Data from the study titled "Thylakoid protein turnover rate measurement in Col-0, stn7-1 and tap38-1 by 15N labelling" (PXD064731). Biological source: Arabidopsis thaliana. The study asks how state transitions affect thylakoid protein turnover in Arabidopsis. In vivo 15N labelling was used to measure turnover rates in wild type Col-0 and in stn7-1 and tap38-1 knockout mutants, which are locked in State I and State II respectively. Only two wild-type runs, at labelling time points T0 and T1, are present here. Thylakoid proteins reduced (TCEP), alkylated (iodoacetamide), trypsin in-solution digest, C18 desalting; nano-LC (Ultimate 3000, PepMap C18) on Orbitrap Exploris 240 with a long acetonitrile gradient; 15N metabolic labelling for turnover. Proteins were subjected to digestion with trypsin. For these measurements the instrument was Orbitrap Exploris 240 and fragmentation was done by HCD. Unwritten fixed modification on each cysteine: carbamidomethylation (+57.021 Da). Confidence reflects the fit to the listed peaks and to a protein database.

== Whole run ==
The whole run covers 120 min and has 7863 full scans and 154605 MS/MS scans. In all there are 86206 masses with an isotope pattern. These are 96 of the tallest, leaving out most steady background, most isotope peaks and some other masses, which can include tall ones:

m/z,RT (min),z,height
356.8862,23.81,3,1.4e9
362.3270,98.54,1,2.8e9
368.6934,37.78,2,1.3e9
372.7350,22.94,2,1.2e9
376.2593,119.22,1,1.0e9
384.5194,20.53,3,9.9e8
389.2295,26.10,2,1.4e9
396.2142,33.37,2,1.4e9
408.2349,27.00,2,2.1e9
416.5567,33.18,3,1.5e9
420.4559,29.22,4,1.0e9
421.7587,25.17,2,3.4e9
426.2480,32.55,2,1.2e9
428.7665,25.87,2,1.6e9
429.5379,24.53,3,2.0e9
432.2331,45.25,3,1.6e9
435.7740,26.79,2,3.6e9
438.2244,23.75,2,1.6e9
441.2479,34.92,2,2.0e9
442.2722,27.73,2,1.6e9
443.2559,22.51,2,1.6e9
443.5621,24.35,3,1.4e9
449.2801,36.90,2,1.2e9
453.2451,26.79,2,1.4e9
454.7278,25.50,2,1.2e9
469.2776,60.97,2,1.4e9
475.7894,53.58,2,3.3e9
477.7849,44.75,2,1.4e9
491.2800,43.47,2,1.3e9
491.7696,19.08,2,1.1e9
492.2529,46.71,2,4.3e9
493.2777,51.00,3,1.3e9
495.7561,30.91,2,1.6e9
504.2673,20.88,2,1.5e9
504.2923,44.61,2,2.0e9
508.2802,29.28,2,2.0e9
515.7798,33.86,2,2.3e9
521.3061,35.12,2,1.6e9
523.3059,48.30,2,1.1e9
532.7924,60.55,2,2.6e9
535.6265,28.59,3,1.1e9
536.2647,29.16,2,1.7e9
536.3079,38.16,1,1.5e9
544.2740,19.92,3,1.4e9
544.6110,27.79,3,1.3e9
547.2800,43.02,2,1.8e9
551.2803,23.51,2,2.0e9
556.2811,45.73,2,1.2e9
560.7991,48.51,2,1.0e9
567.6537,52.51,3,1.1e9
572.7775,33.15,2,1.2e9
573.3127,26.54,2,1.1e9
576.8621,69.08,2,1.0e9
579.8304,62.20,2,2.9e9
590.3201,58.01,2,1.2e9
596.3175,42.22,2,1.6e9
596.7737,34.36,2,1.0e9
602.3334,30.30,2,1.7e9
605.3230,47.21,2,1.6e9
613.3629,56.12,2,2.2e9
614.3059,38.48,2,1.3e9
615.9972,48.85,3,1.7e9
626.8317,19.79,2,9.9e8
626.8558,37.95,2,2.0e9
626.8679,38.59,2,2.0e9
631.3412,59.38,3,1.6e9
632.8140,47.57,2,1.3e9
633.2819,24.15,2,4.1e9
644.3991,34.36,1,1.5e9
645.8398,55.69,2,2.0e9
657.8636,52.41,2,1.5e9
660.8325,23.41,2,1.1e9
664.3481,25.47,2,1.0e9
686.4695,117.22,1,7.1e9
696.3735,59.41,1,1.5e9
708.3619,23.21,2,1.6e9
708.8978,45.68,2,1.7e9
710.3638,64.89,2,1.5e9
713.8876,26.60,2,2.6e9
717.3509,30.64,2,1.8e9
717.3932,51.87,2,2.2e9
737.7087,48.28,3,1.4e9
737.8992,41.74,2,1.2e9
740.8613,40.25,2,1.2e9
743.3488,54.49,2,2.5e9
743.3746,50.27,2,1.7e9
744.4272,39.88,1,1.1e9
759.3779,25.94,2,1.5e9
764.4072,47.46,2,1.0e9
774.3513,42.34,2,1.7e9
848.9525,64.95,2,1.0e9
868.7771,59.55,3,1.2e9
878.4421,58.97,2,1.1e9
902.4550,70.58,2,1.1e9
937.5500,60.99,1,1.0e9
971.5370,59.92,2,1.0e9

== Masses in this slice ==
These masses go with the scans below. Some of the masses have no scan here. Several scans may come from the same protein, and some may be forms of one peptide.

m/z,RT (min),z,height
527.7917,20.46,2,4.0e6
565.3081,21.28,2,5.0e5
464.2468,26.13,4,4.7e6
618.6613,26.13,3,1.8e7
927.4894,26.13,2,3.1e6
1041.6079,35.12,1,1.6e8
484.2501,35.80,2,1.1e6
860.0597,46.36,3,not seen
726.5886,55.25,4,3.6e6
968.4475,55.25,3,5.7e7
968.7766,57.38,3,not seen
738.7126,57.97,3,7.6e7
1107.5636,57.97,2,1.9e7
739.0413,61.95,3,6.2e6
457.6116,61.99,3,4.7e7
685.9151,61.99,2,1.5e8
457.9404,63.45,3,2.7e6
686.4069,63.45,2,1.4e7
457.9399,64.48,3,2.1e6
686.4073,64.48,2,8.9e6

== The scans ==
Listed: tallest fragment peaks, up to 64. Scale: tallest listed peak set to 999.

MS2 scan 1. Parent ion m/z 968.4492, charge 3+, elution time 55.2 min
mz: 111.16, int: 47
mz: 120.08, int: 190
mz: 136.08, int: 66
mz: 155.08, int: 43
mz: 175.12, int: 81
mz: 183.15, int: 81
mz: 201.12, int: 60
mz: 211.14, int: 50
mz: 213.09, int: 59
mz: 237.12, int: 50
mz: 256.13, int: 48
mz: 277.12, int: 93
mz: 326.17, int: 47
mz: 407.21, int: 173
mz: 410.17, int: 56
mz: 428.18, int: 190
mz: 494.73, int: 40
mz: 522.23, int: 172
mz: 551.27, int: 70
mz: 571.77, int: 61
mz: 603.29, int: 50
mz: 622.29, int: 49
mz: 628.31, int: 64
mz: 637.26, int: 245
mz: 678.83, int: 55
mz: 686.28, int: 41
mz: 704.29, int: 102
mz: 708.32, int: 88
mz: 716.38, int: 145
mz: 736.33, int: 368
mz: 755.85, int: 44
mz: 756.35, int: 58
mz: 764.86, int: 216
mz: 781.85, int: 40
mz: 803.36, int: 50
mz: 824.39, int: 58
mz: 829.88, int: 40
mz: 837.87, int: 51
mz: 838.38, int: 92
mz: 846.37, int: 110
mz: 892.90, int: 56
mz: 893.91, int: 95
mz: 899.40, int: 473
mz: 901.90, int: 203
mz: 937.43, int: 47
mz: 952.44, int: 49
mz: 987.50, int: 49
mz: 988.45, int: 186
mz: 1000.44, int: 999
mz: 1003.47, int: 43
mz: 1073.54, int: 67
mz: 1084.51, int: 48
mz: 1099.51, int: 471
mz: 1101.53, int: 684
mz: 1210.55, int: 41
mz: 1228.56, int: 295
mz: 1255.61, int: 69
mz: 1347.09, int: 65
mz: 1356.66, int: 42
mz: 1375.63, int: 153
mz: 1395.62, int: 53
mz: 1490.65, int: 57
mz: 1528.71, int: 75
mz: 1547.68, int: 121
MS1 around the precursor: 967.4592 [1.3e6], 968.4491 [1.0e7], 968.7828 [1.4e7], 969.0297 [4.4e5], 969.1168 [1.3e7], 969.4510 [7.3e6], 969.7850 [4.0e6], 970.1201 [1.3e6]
Candidate: LPDSFRPSSNPGTGDFEVTYVDDTMR
Estimated probability: 99%
Explained peaks:
| m/z | ion |
|---|---|
| 1000.44 | y8 |
| 1101.53 | b10 |
| 899.40 | y7 |
| 1099.51 | y9 |
| 736.33 | y6 |
| 1228.56 | y10 |
| 637.26 | y5 |
| 764.86 | b15++ |
| 901.90 | y16++ |
| 428.18 | internal PGTGD |
| 120.08 | imm(F) |
| 407.21 | y3 |
| 522.23 | y4 |
| 1375.63 | y11 |
| 716.38 | b6 |
| 1547.68 | y13 |
| 893.91 | b17-H2O++ |
| 277.12 | internal FE |
| 838.38 | b16++ |
| 175.12 | y1 |
| 183.15 | a2 |
| 1528.71 | b15 |
| 551.27 | b10++ |
| 1255.61 | b12 |
| 1073.54 | a10 |
| 136.08 | imm(Y) |
| 1347.09 | y24++ |
| 628.31 | b12++ |
| 201.12 | internal VT |
| 213.09 | internal PD |
| 756.35 | b15-NH3++ |
| 1490.65 | y12 |
| 892.90 | y16-H2O++ |
| 678.83 | b13++ |
| 1395.62 | y25++ |
| 211.14 | b2 |
| 603.29 | internal PDSFR |
| 987.50 | b9 |
| 952.44 | b18++ |
| 1084.51 | b20++ |
| 256.13 | internal PGT |
| 326.17 | b3 |
| 755.85 | b15-H2O++ |
| 155.08 | internal PG |
| 1356.66 | b13 |
| 1210.55 | y10-H2O |
| 829.88 | b16-NH3++ |

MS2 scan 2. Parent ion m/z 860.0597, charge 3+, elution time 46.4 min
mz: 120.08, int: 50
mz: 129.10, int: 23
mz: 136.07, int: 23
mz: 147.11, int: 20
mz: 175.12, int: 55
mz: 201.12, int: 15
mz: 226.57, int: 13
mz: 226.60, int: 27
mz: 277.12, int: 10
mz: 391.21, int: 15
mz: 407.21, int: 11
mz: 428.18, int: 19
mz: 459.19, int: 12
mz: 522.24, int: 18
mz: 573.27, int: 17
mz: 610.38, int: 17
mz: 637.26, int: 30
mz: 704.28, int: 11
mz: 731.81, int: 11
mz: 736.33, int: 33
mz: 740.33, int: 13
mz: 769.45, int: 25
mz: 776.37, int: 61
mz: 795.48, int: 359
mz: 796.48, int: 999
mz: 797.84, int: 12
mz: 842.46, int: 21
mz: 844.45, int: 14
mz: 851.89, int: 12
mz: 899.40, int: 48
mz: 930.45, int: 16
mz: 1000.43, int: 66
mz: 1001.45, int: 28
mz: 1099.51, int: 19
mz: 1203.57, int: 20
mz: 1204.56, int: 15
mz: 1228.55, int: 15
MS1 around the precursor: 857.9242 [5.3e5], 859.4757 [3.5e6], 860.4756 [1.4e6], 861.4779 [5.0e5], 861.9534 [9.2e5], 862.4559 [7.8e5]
Relative to scan 1, the neutral mass is about 325.17 Da lighter. Shared peaks include scan 1's y3, y4, y5, y6, y7, y8, y9 and y10. Moved by the same mass: that scan's b6 to 391.21 (b3 here), b10 to 776.37 (b7 here), b12 to 930.45 (b9 here).
Candidate: SFRPSSNPGTGDFEVTYVDDTMR
Estimated probability: 99%
Explained peaks:
| m/z | ion |
|---|---|
| 1000.43 | y8 |
| 776.37 | b7 |
| 175.12 | y1 |
| 120.08 | imm(F) |
| 899.40 | y7 |
| 736.33 | y6 |
| 637.26 | y5 |
| 136.07 | imm(Y) |
| 1099.51 | y9 |
| 428.18 | internal PGTGD |
| 522.24 | y4 |
| 930.45 | b9 |
| 1228.55 | y10 |
| 391.21 | b3 |
| 740.33 | b14++ |
| 407.21 | y3 |
| 731.81 | b14-NH3++ |

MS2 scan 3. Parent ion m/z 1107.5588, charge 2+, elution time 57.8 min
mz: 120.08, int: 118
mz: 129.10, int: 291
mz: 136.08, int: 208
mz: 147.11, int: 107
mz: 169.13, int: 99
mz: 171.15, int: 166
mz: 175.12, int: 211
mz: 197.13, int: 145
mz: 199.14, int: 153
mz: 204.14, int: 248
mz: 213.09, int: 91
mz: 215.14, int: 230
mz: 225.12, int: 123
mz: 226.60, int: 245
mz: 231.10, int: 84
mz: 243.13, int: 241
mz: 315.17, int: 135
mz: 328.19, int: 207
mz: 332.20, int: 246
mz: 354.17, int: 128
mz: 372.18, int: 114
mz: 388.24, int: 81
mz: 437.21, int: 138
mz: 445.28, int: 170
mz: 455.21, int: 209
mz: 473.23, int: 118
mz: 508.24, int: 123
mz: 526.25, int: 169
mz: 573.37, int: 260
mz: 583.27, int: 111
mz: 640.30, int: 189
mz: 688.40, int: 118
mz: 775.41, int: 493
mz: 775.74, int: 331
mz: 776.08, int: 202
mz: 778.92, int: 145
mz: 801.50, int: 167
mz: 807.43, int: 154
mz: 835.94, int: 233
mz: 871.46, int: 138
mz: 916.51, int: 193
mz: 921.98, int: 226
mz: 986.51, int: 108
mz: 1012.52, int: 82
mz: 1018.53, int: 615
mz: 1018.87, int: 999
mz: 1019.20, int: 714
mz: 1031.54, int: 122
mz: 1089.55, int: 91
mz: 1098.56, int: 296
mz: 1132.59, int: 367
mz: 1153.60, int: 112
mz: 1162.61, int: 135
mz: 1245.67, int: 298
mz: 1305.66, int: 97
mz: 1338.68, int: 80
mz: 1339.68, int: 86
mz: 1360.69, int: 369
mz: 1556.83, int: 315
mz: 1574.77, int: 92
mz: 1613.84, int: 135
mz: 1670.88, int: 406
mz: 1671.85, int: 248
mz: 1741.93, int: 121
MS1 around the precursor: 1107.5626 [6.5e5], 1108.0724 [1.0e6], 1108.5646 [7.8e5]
Candidate: ELETAGGPVDLTDDLDKLQGK
Estimated probability: 99%
Explained peaks:
| m/z | ion |
|---|---|
| 1670.88 | y16 |
| 1360.69 | y12 |
| 1132.59 | y10 |
| 1556.83 | y14 |
| 1245.67 | y11 |
| 1098.56 | precursor-H2O++ |
| 129.10 | y1-H2O |
| 573.37 | y5 |
| 204.14 | y2 |
| 332.20 | y3 |
| 243.13 | b2 |
| 835.94 | y16++ |
| 215.14 | a2 |
| 921.98 | y18++ |
| 455.21 | b4-H2O |
| 328.19 | internal VDL |
| 916.51 | y8 |
| 640.30 | b7-H2O |
| 445.28 | y4 |
| 526.25 | b5-H2O |
| 801.50 | y7 |
| 807.43 | y15++ |
| 778.92 | y14++ |
| 197.13 | internal PV |
| 871.46 | y17++ |
| 315.17 | y3-NH3 |
| 1613.84 | y15 |
| 354.17 | b3-H2O |
| 225.12 | b2-H2O |
| 1031.54 | y9 |
| 1741.93 | y17 |
| 688.40 | y6 |
| 473.23 | b4 |
| 372.18 | b3 |
| 583.27 | b6-H2O |
| 986.51 | y19++ |
| 147.11 | y1 |
| 169.13 | internal PV-CO |
| 213.09 | internal ET-H2O |
| 231.10 | internal ET |

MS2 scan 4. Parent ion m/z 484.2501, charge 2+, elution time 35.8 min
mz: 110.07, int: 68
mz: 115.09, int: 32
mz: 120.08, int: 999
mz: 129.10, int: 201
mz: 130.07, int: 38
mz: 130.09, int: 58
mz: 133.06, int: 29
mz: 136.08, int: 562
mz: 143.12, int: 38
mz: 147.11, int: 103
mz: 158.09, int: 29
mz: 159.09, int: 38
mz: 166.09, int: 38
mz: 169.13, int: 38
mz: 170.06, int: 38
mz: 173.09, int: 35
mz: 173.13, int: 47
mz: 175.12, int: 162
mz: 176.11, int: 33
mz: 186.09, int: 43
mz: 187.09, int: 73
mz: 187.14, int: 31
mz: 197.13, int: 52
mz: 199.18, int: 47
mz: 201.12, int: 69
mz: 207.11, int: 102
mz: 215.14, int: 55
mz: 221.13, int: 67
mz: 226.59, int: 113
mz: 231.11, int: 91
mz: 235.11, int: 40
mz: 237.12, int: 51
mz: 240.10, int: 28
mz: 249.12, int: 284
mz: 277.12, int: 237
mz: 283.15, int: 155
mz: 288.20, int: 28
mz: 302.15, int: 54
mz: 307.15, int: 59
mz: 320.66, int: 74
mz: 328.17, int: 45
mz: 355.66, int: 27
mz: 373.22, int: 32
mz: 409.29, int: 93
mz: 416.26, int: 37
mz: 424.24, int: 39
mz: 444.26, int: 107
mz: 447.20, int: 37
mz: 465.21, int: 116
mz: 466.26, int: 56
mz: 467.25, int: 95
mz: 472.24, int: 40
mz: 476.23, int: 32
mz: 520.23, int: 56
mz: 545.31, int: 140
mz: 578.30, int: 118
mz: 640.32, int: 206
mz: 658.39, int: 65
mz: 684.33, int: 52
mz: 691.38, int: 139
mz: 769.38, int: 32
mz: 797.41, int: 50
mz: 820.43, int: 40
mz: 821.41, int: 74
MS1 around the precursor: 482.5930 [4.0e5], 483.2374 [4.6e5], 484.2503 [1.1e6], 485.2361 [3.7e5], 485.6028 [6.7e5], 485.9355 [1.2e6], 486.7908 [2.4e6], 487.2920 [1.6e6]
Candidate: FELLGTCK
Estimated probability: 99%
Explained peaks:
| m/z | ion |
|---|---|
| 120.08 | imm(F) |
| 249.12 | a2 |
| 277.12 | b2 |
| 129.10 | y1-H2O |
| 691.38 | y6 |
| 578.30 | y5 |
| 465.21 | y4 |
| 147.11 | y1 |
| 307.15 | y2 |
| 130.09 | y1-NH3 |
| 820.43 | y7 |
| 447.20 | y4-H2O |

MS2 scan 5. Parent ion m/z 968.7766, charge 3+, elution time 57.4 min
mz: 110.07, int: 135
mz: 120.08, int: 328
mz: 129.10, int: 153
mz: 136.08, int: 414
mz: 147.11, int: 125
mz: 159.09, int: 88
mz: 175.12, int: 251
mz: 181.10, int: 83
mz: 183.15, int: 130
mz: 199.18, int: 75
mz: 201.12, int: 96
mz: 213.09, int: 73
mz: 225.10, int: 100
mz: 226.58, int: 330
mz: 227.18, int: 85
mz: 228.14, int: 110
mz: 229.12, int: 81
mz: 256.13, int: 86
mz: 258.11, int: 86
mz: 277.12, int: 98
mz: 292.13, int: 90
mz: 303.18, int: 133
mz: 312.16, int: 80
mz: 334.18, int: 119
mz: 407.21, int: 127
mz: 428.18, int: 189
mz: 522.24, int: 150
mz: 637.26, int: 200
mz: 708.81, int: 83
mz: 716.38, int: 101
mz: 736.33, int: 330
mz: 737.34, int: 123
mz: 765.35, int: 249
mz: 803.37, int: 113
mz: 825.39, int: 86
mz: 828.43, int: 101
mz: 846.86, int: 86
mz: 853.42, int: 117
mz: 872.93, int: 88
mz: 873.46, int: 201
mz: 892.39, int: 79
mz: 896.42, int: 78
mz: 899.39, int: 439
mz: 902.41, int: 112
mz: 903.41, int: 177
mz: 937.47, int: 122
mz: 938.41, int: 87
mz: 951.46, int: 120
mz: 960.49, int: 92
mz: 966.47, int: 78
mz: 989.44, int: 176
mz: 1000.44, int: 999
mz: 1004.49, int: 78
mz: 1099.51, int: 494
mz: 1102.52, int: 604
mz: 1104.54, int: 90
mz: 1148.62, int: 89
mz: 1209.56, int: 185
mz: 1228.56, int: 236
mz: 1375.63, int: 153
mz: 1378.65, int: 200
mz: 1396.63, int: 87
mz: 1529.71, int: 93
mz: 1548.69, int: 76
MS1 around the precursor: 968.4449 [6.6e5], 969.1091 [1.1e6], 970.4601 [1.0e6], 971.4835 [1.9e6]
Against scan 1, the neutral mass is about 0.98 Da heavier. Recurring here: scan 1's y4, y5, y6, y7, y8, y9, y10 and y11. Shifted by that mass, divided by the ion's charge: that scan's b10 to 1102.52, b15 to 1529.71, b15++ to 765.35.
Candidate: LPDSFRPSSN[+0.9840]PGTGDFEVTYVDDTMR
Estimated probability: 85%
Alternative assignments: something unlisted, probability 15%
Explained peaks:
| m/z | ion |
|---|---|
| 1000.44 | y8 |
| 1102.52 | b10 |
| 1099.51 | y9 |
| 899.39 | y7 |
| 136.08 | imm(Y) |
| 736.33 | y6 |
| 120.08 | imm(F) |
| 175.12 | y1 |
| 765.35 | b15++ |
| 1228.56 | y10 |
| 637.26 | y5 |
| 428.18 | internal PGTGD |
| 903.41 | b17++ |
| 1375.63 | y11 |
| 522.24 | y4 |
| 183.15 | a2 |
| 407.21 | y3 |
| 716.38 | b6 |
| 277.12 | internal FE |
| 201.12 | internal VT |
| 1529.71 | b15 |
| 1396.63 | b14-H2O |
| 256.13 | internal PGT |
| 229.12 | internal EV |
| 213.09 | internal PD |

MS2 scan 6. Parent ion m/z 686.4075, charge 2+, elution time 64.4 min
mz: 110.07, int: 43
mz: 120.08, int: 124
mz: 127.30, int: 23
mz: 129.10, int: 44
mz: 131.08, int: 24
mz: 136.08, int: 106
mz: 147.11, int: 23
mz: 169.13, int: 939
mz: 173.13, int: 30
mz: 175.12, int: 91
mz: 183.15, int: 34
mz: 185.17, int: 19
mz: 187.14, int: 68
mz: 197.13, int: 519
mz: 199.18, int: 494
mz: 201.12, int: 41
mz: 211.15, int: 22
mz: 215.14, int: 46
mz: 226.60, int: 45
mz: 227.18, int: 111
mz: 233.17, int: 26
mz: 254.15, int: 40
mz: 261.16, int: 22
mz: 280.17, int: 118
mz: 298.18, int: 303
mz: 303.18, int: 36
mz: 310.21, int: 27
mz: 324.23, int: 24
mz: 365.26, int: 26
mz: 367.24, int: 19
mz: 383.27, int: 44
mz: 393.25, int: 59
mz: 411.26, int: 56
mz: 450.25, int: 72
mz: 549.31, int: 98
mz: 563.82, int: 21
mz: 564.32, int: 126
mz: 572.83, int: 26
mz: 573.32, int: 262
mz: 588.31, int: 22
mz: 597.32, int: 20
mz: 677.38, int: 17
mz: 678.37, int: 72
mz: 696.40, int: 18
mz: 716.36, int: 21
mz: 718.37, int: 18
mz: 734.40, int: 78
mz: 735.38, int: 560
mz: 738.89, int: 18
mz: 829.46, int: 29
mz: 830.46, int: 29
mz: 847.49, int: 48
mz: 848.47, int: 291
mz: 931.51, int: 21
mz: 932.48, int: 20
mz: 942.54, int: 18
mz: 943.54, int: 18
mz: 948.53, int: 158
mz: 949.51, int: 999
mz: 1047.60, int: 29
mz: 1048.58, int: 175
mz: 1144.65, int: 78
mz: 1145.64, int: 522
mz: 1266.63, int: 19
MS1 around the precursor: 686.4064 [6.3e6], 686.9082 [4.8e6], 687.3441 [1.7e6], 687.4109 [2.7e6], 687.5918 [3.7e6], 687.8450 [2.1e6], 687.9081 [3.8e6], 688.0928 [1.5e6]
Candidate: LIPVTLGQ[+0.9840]VFQR
Estimated probability: 95%
Explained peaks:
| m/z | ion |
|---|---|
| 949.51 | y8 |
| 169.13 | internal PV-CO |
| 735.38 | y6 |
| 1145.64 | y10 |
| 197.13 | internal PV |
| 199.18 | a2 |
| 298.18 | internal PVT |
| 848.47 | y7 |
| 573.32 | y10++ |
| 1048.58 | y9 |
| 564.32 | y10-H2O++ |
| 120.08 | imm(F) |
| 280.17 | internal PVT-H2O |
| 227.18 | b2 |
| 549.31 | y4 |
| 175.12 | y1 |
| 450.25 | y3 |
| 678.37 | y5 |
| 187.14 | internal TL-CO |
| 411.26 | internal IPVT |
| 215.14 | internal TL |
| 201.12 | internal VT |
| 303.18 | y2 |
| 183.15 | internal IP-CO |
| 173.13 | internal VT-CO |
| 310.21 | internal IPV |
| 324.23 | b3 |
| 211.15 | internal IP |
| 931.51 | y8-H2O |
| 932.48 | y8-NH3 |
| 597.32 | internal PVTLGQ[+0.9840] |

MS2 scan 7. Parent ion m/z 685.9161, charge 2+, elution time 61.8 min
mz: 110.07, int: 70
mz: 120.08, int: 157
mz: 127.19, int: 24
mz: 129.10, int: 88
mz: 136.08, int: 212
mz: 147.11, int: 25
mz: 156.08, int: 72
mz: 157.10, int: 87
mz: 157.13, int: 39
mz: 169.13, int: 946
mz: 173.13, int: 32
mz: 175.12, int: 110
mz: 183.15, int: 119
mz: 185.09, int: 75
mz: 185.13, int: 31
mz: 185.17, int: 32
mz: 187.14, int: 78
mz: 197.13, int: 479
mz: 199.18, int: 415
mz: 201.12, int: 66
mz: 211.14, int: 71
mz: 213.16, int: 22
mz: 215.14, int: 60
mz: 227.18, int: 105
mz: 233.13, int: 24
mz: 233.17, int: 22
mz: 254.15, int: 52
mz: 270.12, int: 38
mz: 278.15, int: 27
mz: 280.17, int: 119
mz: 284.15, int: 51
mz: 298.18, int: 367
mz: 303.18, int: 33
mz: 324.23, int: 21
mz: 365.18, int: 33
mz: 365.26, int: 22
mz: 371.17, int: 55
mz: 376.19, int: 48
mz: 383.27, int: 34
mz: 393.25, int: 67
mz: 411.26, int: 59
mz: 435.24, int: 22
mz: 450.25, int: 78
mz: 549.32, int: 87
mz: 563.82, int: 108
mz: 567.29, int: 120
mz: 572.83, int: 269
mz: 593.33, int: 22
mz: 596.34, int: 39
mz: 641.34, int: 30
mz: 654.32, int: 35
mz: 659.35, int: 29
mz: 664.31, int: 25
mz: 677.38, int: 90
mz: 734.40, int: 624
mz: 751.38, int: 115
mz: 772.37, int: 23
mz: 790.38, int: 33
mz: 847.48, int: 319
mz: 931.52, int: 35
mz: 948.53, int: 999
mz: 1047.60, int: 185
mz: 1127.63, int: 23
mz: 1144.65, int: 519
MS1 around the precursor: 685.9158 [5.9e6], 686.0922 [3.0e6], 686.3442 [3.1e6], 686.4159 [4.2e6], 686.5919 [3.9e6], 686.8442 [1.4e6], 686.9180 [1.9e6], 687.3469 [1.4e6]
Relative to scan 6, this peptide measures about 0.98 Da lighter. The peaks in common include that scan's b2, b3, y1, y2, y3 and y4. Shifted by that mass: that scan's y5 to 677.38, y6 to 734.40, y7 to 847.48, y8 to 948.53, y9 to 1047.60.
Candidate: LIPVTLGQVFQR
Estimated probability: 99%
Explained peaks:
| m/z | ion |
|---|---|
| 948.53 | y8 |
| 169.13 | internal PV-CO |
| 734.40 | y6 |
| 1144.65 | y10 |
| 197.13 | internal PV |
| 199.18 | a2 |
| 298.18 | internal PVT |
| 847.48 | y7 |
| 572.83 | y10++ |
| 1047.60 | y9 |
| 120.08 | imm(F) |
| 280.17 | internal PVT-H2O |
| 183.15 | internal IP-CO |
| 175.12 | y1 |
| 563.82 | y10-H2O++ |
| 227.18 | b2 |
| 677.38 | y5 |
| 549.32 | y4 |
| 187.14 | internal TL-CO |
| 450.25 | y3 |
| 211.14 | internal IP |
| 201.12 | internal VT |
| 215.14 | internal TL |
| 411.26 | internal IPVT |
| 303.18 | y2 |
| 173.13 | internal VT-CO |
| 1127.63 | y10-NH3 |
| 324.23 | b3 |

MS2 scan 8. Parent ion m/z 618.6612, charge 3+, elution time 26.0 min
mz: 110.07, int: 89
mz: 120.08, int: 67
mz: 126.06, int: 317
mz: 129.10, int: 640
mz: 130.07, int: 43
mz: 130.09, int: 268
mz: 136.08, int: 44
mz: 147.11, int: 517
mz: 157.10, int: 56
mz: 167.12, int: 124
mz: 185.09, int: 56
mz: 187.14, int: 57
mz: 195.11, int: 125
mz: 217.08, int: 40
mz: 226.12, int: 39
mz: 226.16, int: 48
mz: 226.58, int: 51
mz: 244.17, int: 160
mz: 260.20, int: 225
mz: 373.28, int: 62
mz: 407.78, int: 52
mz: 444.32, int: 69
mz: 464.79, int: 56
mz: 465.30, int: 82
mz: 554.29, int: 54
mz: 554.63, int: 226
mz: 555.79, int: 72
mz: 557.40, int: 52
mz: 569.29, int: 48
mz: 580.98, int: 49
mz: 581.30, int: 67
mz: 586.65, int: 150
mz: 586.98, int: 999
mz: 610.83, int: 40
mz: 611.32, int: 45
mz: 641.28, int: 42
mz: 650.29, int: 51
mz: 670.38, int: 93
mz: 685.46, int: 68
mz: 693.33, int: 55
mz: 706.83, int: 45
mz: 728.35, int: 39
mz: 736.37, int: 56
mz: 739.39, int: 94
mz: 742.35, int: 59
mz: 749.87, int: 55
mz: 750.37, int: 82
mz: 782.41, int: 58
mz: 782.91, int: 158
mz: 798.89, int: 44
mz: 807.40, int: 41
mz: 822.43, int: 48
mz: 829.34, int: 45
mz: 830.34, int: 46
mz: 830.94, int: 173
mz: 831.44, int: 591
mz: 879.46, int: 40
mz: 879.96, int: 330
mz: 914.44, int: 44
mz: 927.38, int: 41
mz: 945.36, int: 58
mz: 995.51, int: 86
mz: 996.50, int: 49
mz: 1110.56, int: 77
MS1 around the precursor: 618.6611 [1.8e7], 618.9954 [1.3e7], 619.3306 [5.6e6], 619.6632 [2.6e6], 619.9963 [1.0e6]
Candidate: PPPSSSGSGGDDKQIALLK
Estimated probability: 90%
Explained peaks:
| m/z | ion |
|---|---|
| 129.10 | y1-H2O |
| 147.11 | y1 |
| 130.09 | y1-NH3 |
| 260.20 | y2 |
| 195.11 | b2 |
| 167.12 | a2 |
| 444.32 | y4 |
| 685.46 | y6 |
| 373.28 | y3 |
| 187.14 | y3++ |
| 464.79 | y8++ |
| 557.40 | y5 |

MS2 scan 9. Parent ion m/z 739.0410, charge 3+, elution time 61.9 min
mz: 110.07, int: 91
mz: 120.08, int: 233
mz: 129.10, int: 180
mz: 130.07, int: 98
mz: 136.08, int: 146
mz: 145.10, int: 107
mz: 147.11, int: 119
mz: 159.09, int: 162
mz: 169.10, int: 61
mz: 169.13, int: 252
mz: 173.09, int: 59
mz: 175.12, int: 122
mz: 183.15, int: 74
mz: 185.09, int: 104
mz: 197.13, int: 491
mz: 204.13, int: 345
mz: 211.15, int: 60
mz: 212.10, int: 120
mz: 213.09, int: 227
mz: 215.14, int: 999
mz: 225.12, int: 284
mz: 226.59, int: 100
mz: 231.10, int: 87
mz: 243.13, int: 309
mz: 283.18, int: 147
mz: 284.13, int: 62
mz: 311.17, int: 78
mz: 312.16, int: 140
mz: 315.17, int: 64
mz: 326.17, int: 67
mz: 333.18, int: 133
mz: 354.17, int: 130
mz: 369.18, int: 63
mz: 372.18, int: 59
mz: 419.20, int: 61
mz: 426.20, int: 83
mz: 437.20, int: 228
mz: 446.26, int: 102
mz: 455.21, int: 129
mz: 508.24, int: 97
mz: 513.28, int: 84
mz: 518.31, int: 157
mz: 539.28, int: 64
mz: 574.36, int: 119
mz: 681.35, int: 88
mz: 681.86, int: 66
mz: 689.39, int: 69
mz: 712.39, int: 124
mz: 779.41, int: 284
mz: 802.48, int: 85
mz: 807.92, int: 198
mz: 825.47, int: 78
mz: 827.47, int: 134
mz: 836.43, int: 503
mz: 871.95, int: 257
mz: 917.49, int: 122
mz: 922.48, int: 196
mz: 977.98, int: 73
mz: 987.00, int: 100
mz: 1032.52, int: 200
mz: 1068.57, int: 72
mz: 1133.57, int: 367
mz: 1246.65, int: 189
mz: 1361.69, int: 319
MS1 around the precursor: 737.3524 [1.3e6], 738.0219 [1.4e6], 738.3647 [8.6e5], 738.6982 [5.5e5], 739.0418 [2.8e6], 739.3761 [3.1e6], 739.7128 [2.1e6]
Relative to scan 3, this peptide measures about 1.00 Da heavier. Shared peaks include that scan's b2, b3, y1 and y2. Moved by the same mass: that scan's y5 to 574.36, y6 to 689.39, y8 to 917.49, y9 to 1032.52, y10 to 1133.57.
Candidate: ELETAGGPVDLTDDLDKLQ[+0.9840]GK
Estimated probability: 99%
Explained peaks:
| m/z | ion |
|---|---|
| 215.14 | a2 |
| 836.43 | y16++ |
| 197.13 | internal PV |
| 1133.57 | y10 |
| 204.13 | y2 |
| 1361.69 | y12 |
| 243.13 | b2 |
| 225.12 | b2-H2O |
| 779.41 | y14++ |
| 871.95 | y17++ |
| 169.13 | internal PV-CO |
| 213.09 | internal ET-H2O |
| 1032.52 | y9 |
| 807.92 | y15++ |
| 922.48 | y18++ |
| 1246.65 | y11 |
| 129.10 | y1-H2O |
| 312.16 | internal PVD |
| 333.18 | y3 |
| 354.17 | b3-H2O |
| 455.21 | b4-H2O |
| 917.49 | y8 |
| 212.10 | internal GGP |
| 574.36 | y5 |
| 147.11 | y1 |
| 145.10 | internal TA-CO |
| 446.26 | y4 |
| 987.00 | y19++ |
| 681.35 | y12++ |
| 231.10 | internal ET |
| 311.17 | internal GGPV |
| 977.98 | y19-H2O++ |
| 689.39 | y6 |
| 315.17 | y3-H2O |
| 369.18 | internal GPVD |
| 173.09 | internal TA |
| 372.18 | b3 |

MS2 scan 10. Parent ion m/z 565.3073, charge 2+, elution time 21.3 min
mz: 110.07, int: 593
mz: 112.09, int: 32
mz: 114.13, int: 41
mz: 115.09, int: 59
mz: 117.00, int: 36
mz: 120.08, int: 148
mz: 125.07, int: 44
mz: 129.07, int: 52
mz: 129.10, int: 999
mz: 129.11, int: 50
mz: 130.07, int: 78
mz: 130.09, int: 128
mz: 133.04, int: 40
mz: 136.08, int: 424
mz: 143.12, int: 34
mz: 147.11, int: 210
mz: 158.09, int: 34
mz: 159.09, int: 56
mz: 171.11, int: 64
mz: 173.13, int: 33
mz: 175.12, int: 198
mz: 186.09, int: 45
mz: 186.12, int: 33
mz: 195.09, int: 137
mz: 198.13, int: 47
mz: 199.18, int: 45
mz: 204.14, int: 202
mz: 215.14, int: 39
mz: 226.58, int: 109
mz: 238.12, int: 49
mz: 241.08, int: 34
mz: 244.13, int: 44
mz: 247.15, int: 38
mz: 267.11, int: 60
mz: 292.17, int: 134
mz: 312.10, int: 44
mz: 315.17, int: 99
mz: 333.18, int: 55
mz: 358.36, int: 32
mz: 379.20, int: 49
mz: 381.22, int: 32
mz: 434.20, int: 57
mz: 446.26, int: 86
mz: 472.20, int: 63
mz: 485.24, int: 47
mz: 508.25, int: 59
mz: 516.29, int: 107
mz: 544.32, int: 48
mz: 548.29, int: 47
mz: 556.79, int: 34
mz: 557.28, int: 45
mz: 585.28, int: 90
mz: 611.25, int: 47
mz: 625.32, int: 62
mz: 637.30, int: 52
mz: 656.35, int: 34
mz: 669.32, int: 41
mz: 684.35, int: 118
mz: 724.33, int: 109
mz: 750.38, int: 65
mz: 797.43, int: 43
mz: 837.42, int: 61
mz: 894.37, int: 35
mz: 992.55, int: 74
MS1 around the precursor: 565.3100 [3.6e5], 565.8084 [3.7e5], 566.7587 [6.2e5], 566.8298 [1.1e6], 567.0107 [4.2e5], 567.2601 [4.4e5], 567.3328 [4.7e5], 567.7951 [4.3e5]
Candidate: HGNYIVIEGK
Estimated probability: 99%
Explained peaks:
| m/z | ion |
|---|---|
| 129.10 | y1-H2O |
| 110.07 | imm(H) |
| 136.08 | imm(Y) |
| 147.11 | y1 |
| 204.14 | y2 |
| 195.09 | b2 |
| 130.09 | y1-NH3 |
| 684.35 | b6 |
| 315.17 | y3-H2O |
| 585.28 | b5 |
| 446.26 | y4 |
| 992.55 | y9 |
| 472.20 | b4 |
| 333.18 | y3 |
| 797.43 | b7 |
| 556.79 | precursor-NH3++ |
| 186.12 | y2-H2O |

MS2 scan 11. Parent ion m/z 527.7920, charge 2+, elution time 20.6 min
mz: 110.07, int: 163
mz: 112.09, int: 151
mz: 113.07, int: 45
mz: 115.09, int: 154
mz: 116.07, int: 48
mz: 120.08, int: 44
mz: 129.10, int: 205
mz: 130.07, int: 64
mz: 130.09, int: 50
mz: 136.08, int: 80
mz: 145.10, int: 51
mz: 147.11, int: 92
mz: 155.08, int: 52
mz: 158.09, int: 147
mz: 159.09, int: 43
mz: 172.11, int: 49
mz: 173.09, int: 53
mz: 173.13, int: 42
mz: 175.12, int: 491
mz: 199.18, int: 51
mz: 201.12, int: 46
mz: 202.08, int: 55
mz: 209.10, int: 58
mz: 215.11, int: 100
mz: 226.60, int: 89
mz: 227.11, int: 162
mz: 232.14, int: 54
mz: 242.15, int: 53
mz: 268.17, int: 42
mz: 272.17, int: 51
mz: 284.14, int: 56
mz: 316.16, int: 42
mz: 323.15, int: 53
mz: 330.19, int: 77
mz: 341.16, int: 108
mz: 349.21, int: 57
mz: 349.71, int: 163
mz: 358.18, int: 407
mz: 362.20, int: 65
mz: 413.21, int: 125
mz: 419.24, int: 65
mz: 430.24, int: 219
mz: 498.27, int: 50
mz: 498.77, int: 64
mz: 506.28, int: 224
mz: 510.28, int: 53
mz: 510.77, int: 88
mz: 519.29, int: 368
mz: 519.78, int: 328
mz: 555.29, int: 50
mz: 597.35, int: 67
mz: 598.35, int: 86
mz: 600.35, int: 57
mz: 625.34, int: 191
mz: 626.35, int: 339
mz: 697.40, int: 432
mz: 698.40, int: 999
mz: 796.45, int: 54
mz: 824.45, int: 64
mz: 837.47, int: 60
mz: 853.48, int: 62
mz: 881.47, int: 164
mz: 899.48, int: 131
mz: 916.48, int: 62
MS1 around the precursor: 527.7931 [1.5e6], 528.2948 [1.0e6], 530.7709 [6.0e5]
Candidate: GGSRPGLPTGR
Estimated probability: 99%
Explained peaks:
| m/z | ion |
|---|---|
| 175.12 | y1 |
| 697.40 | y7 |
| 358.18 | b4 |
| 430.24 | y4 |
| 625.34 | b7 |
| 112.09 | imm(R-NH3) |
| 158.09 | y1-NH3 |
| 413.21 | y4-NH3 |
| 341.16 | b4-NH3 |
| 215.11 | y2-NH3 |
| 330.19 | a4 |
| 597.35 | a7 |
| 600.35 | y6 |
| 349.21 | y7++ |
| 202.08 | b3 |
| 232.14 | y2 |
| 268.17 | internal PGL |
| 316.16 | y3-NH3 |

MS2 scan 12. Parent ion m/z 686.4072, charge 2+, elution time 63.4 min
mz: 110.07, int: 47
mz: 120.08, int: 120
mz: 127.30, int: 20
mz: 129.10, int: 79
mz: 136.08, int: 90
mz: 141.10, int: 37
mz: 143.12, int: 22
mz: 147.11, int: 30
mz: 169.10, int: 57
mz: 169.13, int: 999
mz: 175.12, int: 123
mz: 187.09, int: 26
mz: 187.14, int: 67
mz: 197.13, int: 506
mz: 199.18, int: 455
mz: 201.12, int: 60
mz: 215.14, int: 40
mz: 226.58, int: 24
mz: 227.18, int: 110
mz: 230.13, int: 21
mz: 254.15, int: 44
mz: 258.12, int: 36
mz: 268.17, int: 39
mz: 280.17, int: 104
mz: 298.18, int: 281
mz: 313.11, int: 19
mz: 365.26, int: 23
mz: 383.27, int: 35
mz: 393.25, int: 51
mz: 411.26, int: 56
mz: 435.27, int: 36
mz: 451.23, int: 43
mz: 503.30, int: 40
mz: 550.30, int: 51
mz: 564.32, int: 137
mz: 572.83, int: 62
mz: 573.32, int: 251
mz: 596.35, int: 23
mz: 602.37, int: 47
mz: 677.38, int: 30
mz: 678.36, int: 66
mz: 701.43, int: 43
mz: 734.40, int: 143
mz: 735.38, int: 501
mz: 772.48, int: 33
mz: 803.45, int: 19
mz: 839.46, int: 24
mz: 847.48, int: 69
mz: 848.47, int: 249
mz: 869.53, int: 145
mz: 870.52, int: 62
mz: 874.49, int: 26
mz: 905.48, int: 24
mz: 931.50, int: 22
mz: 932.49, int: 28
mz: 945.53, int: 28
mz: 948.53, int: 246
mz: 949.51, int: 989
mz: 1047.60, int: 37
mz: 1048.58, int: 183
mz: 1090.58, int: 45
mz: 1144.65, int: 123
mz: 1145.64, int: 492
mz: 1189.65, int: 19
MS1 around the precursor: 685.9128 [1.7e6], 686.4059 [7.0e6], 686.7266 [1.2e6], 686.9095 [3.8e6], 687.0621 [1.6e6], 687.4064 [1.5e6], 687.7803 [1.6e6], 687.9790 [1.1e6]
Same precursor as scan 6. A modification may sit on another residue here, which would move the fragments between the two sites. Recurring here: that scan's y1, y5, y6, y7, y8, y9, y10 and y10++.
Candidate: LIPVTLGQVFQ[+0.9840]R
Estimated probability: 98%
Explained peaks:
| m/z | ion |
|---|---|
| 169.13 | internal PV-CO |
| 949.51 | y8 |
| 197.13 | internal PV |
| 735.38 | y6 |
| 1145.64 | y10 |
| 199.18 | a2 |
| 298.18 | internal PVT |
| 573.32 | y10++ |
| 848.47 | y7 |
| 1048.58 | y9 |
| 564.32 | y10-H2O++ |
| 175.12 | y1 |
| 120.08 | imm(F) |
| 227.18 | b2 |
| 280.17 | internal PVT-H2O |
| 187.14 | internal TL-CO |
| 678.36 | y5 |
| 201.12 | internal VT |
| 411.26 | internal IPVT |
| 550.30 | y4 |
| 451.23 | y3 |
| 215.14 | internal TL |
| 932.49 | y8-NH3 |
| 931.50 | y8-H2O |

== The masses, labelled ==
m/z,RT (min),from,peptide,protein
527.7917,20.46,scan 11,GGSRPGLPTGR,PAP6
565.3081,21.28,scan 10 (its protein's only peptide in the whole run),HGNYIVIEGK,WIT2 (rests on one peptide)
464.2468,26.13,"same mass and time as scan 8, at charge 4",PPPSSSGSGGDDKQIALLK,PAP6
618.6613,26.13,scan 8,PPPSSSGSGGDDKQIALLK,PAP6
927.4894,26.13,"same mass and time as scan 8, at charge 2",PPPSSSGSGGDDKQIALLK,PAP6
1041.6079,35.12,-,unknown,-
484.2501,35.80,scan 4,FELLGTCK,PAP6
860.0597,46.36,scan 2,SFRPSSNPGTGDFEVTYVDDTMR,PAP6
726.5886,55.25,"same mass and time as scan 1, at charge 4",LPDSFRPSSNPGTGDFEVTYVDDTMR,PAP6
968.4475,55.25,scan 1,LPDSFRPSSNPGTGDFEVTYVDDTMR,PAP6
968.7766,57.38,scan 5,LPDSFRPSSN[+0.9840]PGTGDFEVTYVDDTMR,PAP6
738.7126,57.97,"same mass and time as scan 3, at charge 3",ELETAGGPVDLTDDLDKLQGK,PAP6
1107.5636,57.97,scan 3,ELETAGGPVDLTDDLDKLQGK,PAP6
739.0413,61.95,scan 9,ELETAGGPVDLTDDLDKLQ[+0.9840]GK,PAP6
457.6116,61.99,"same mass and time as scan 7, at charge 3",LIPVTLGQVFQR,PAP6
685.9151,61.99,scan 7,LIPVTLGQVFQR,PAP6
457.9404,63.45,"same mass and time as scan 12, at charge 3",LIPVTLGQVFQ[+0.9840]R,PAP6
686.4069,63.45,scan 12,LIPVTLGQVFQ[+0.9840]R,PAP6
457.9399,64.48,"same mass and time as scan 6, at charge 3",LIPVTLGQ[+0.9840]VFQR,PAP6
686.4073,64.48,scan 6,LIPVTLGQ[+0.9840]VFQR,PAP6

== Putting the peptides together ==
- Scans 1, 2, 3, 4, 5, 6, 7, 8, 9, 11 and 12: 7 peptides of Plastid-lipid-associated protein 6, chloroplastic (PAP6, Q9LW57). These scans cover residues 70-88, 118-138, 153-175, 210-217 and 244-269 of its 284 residues.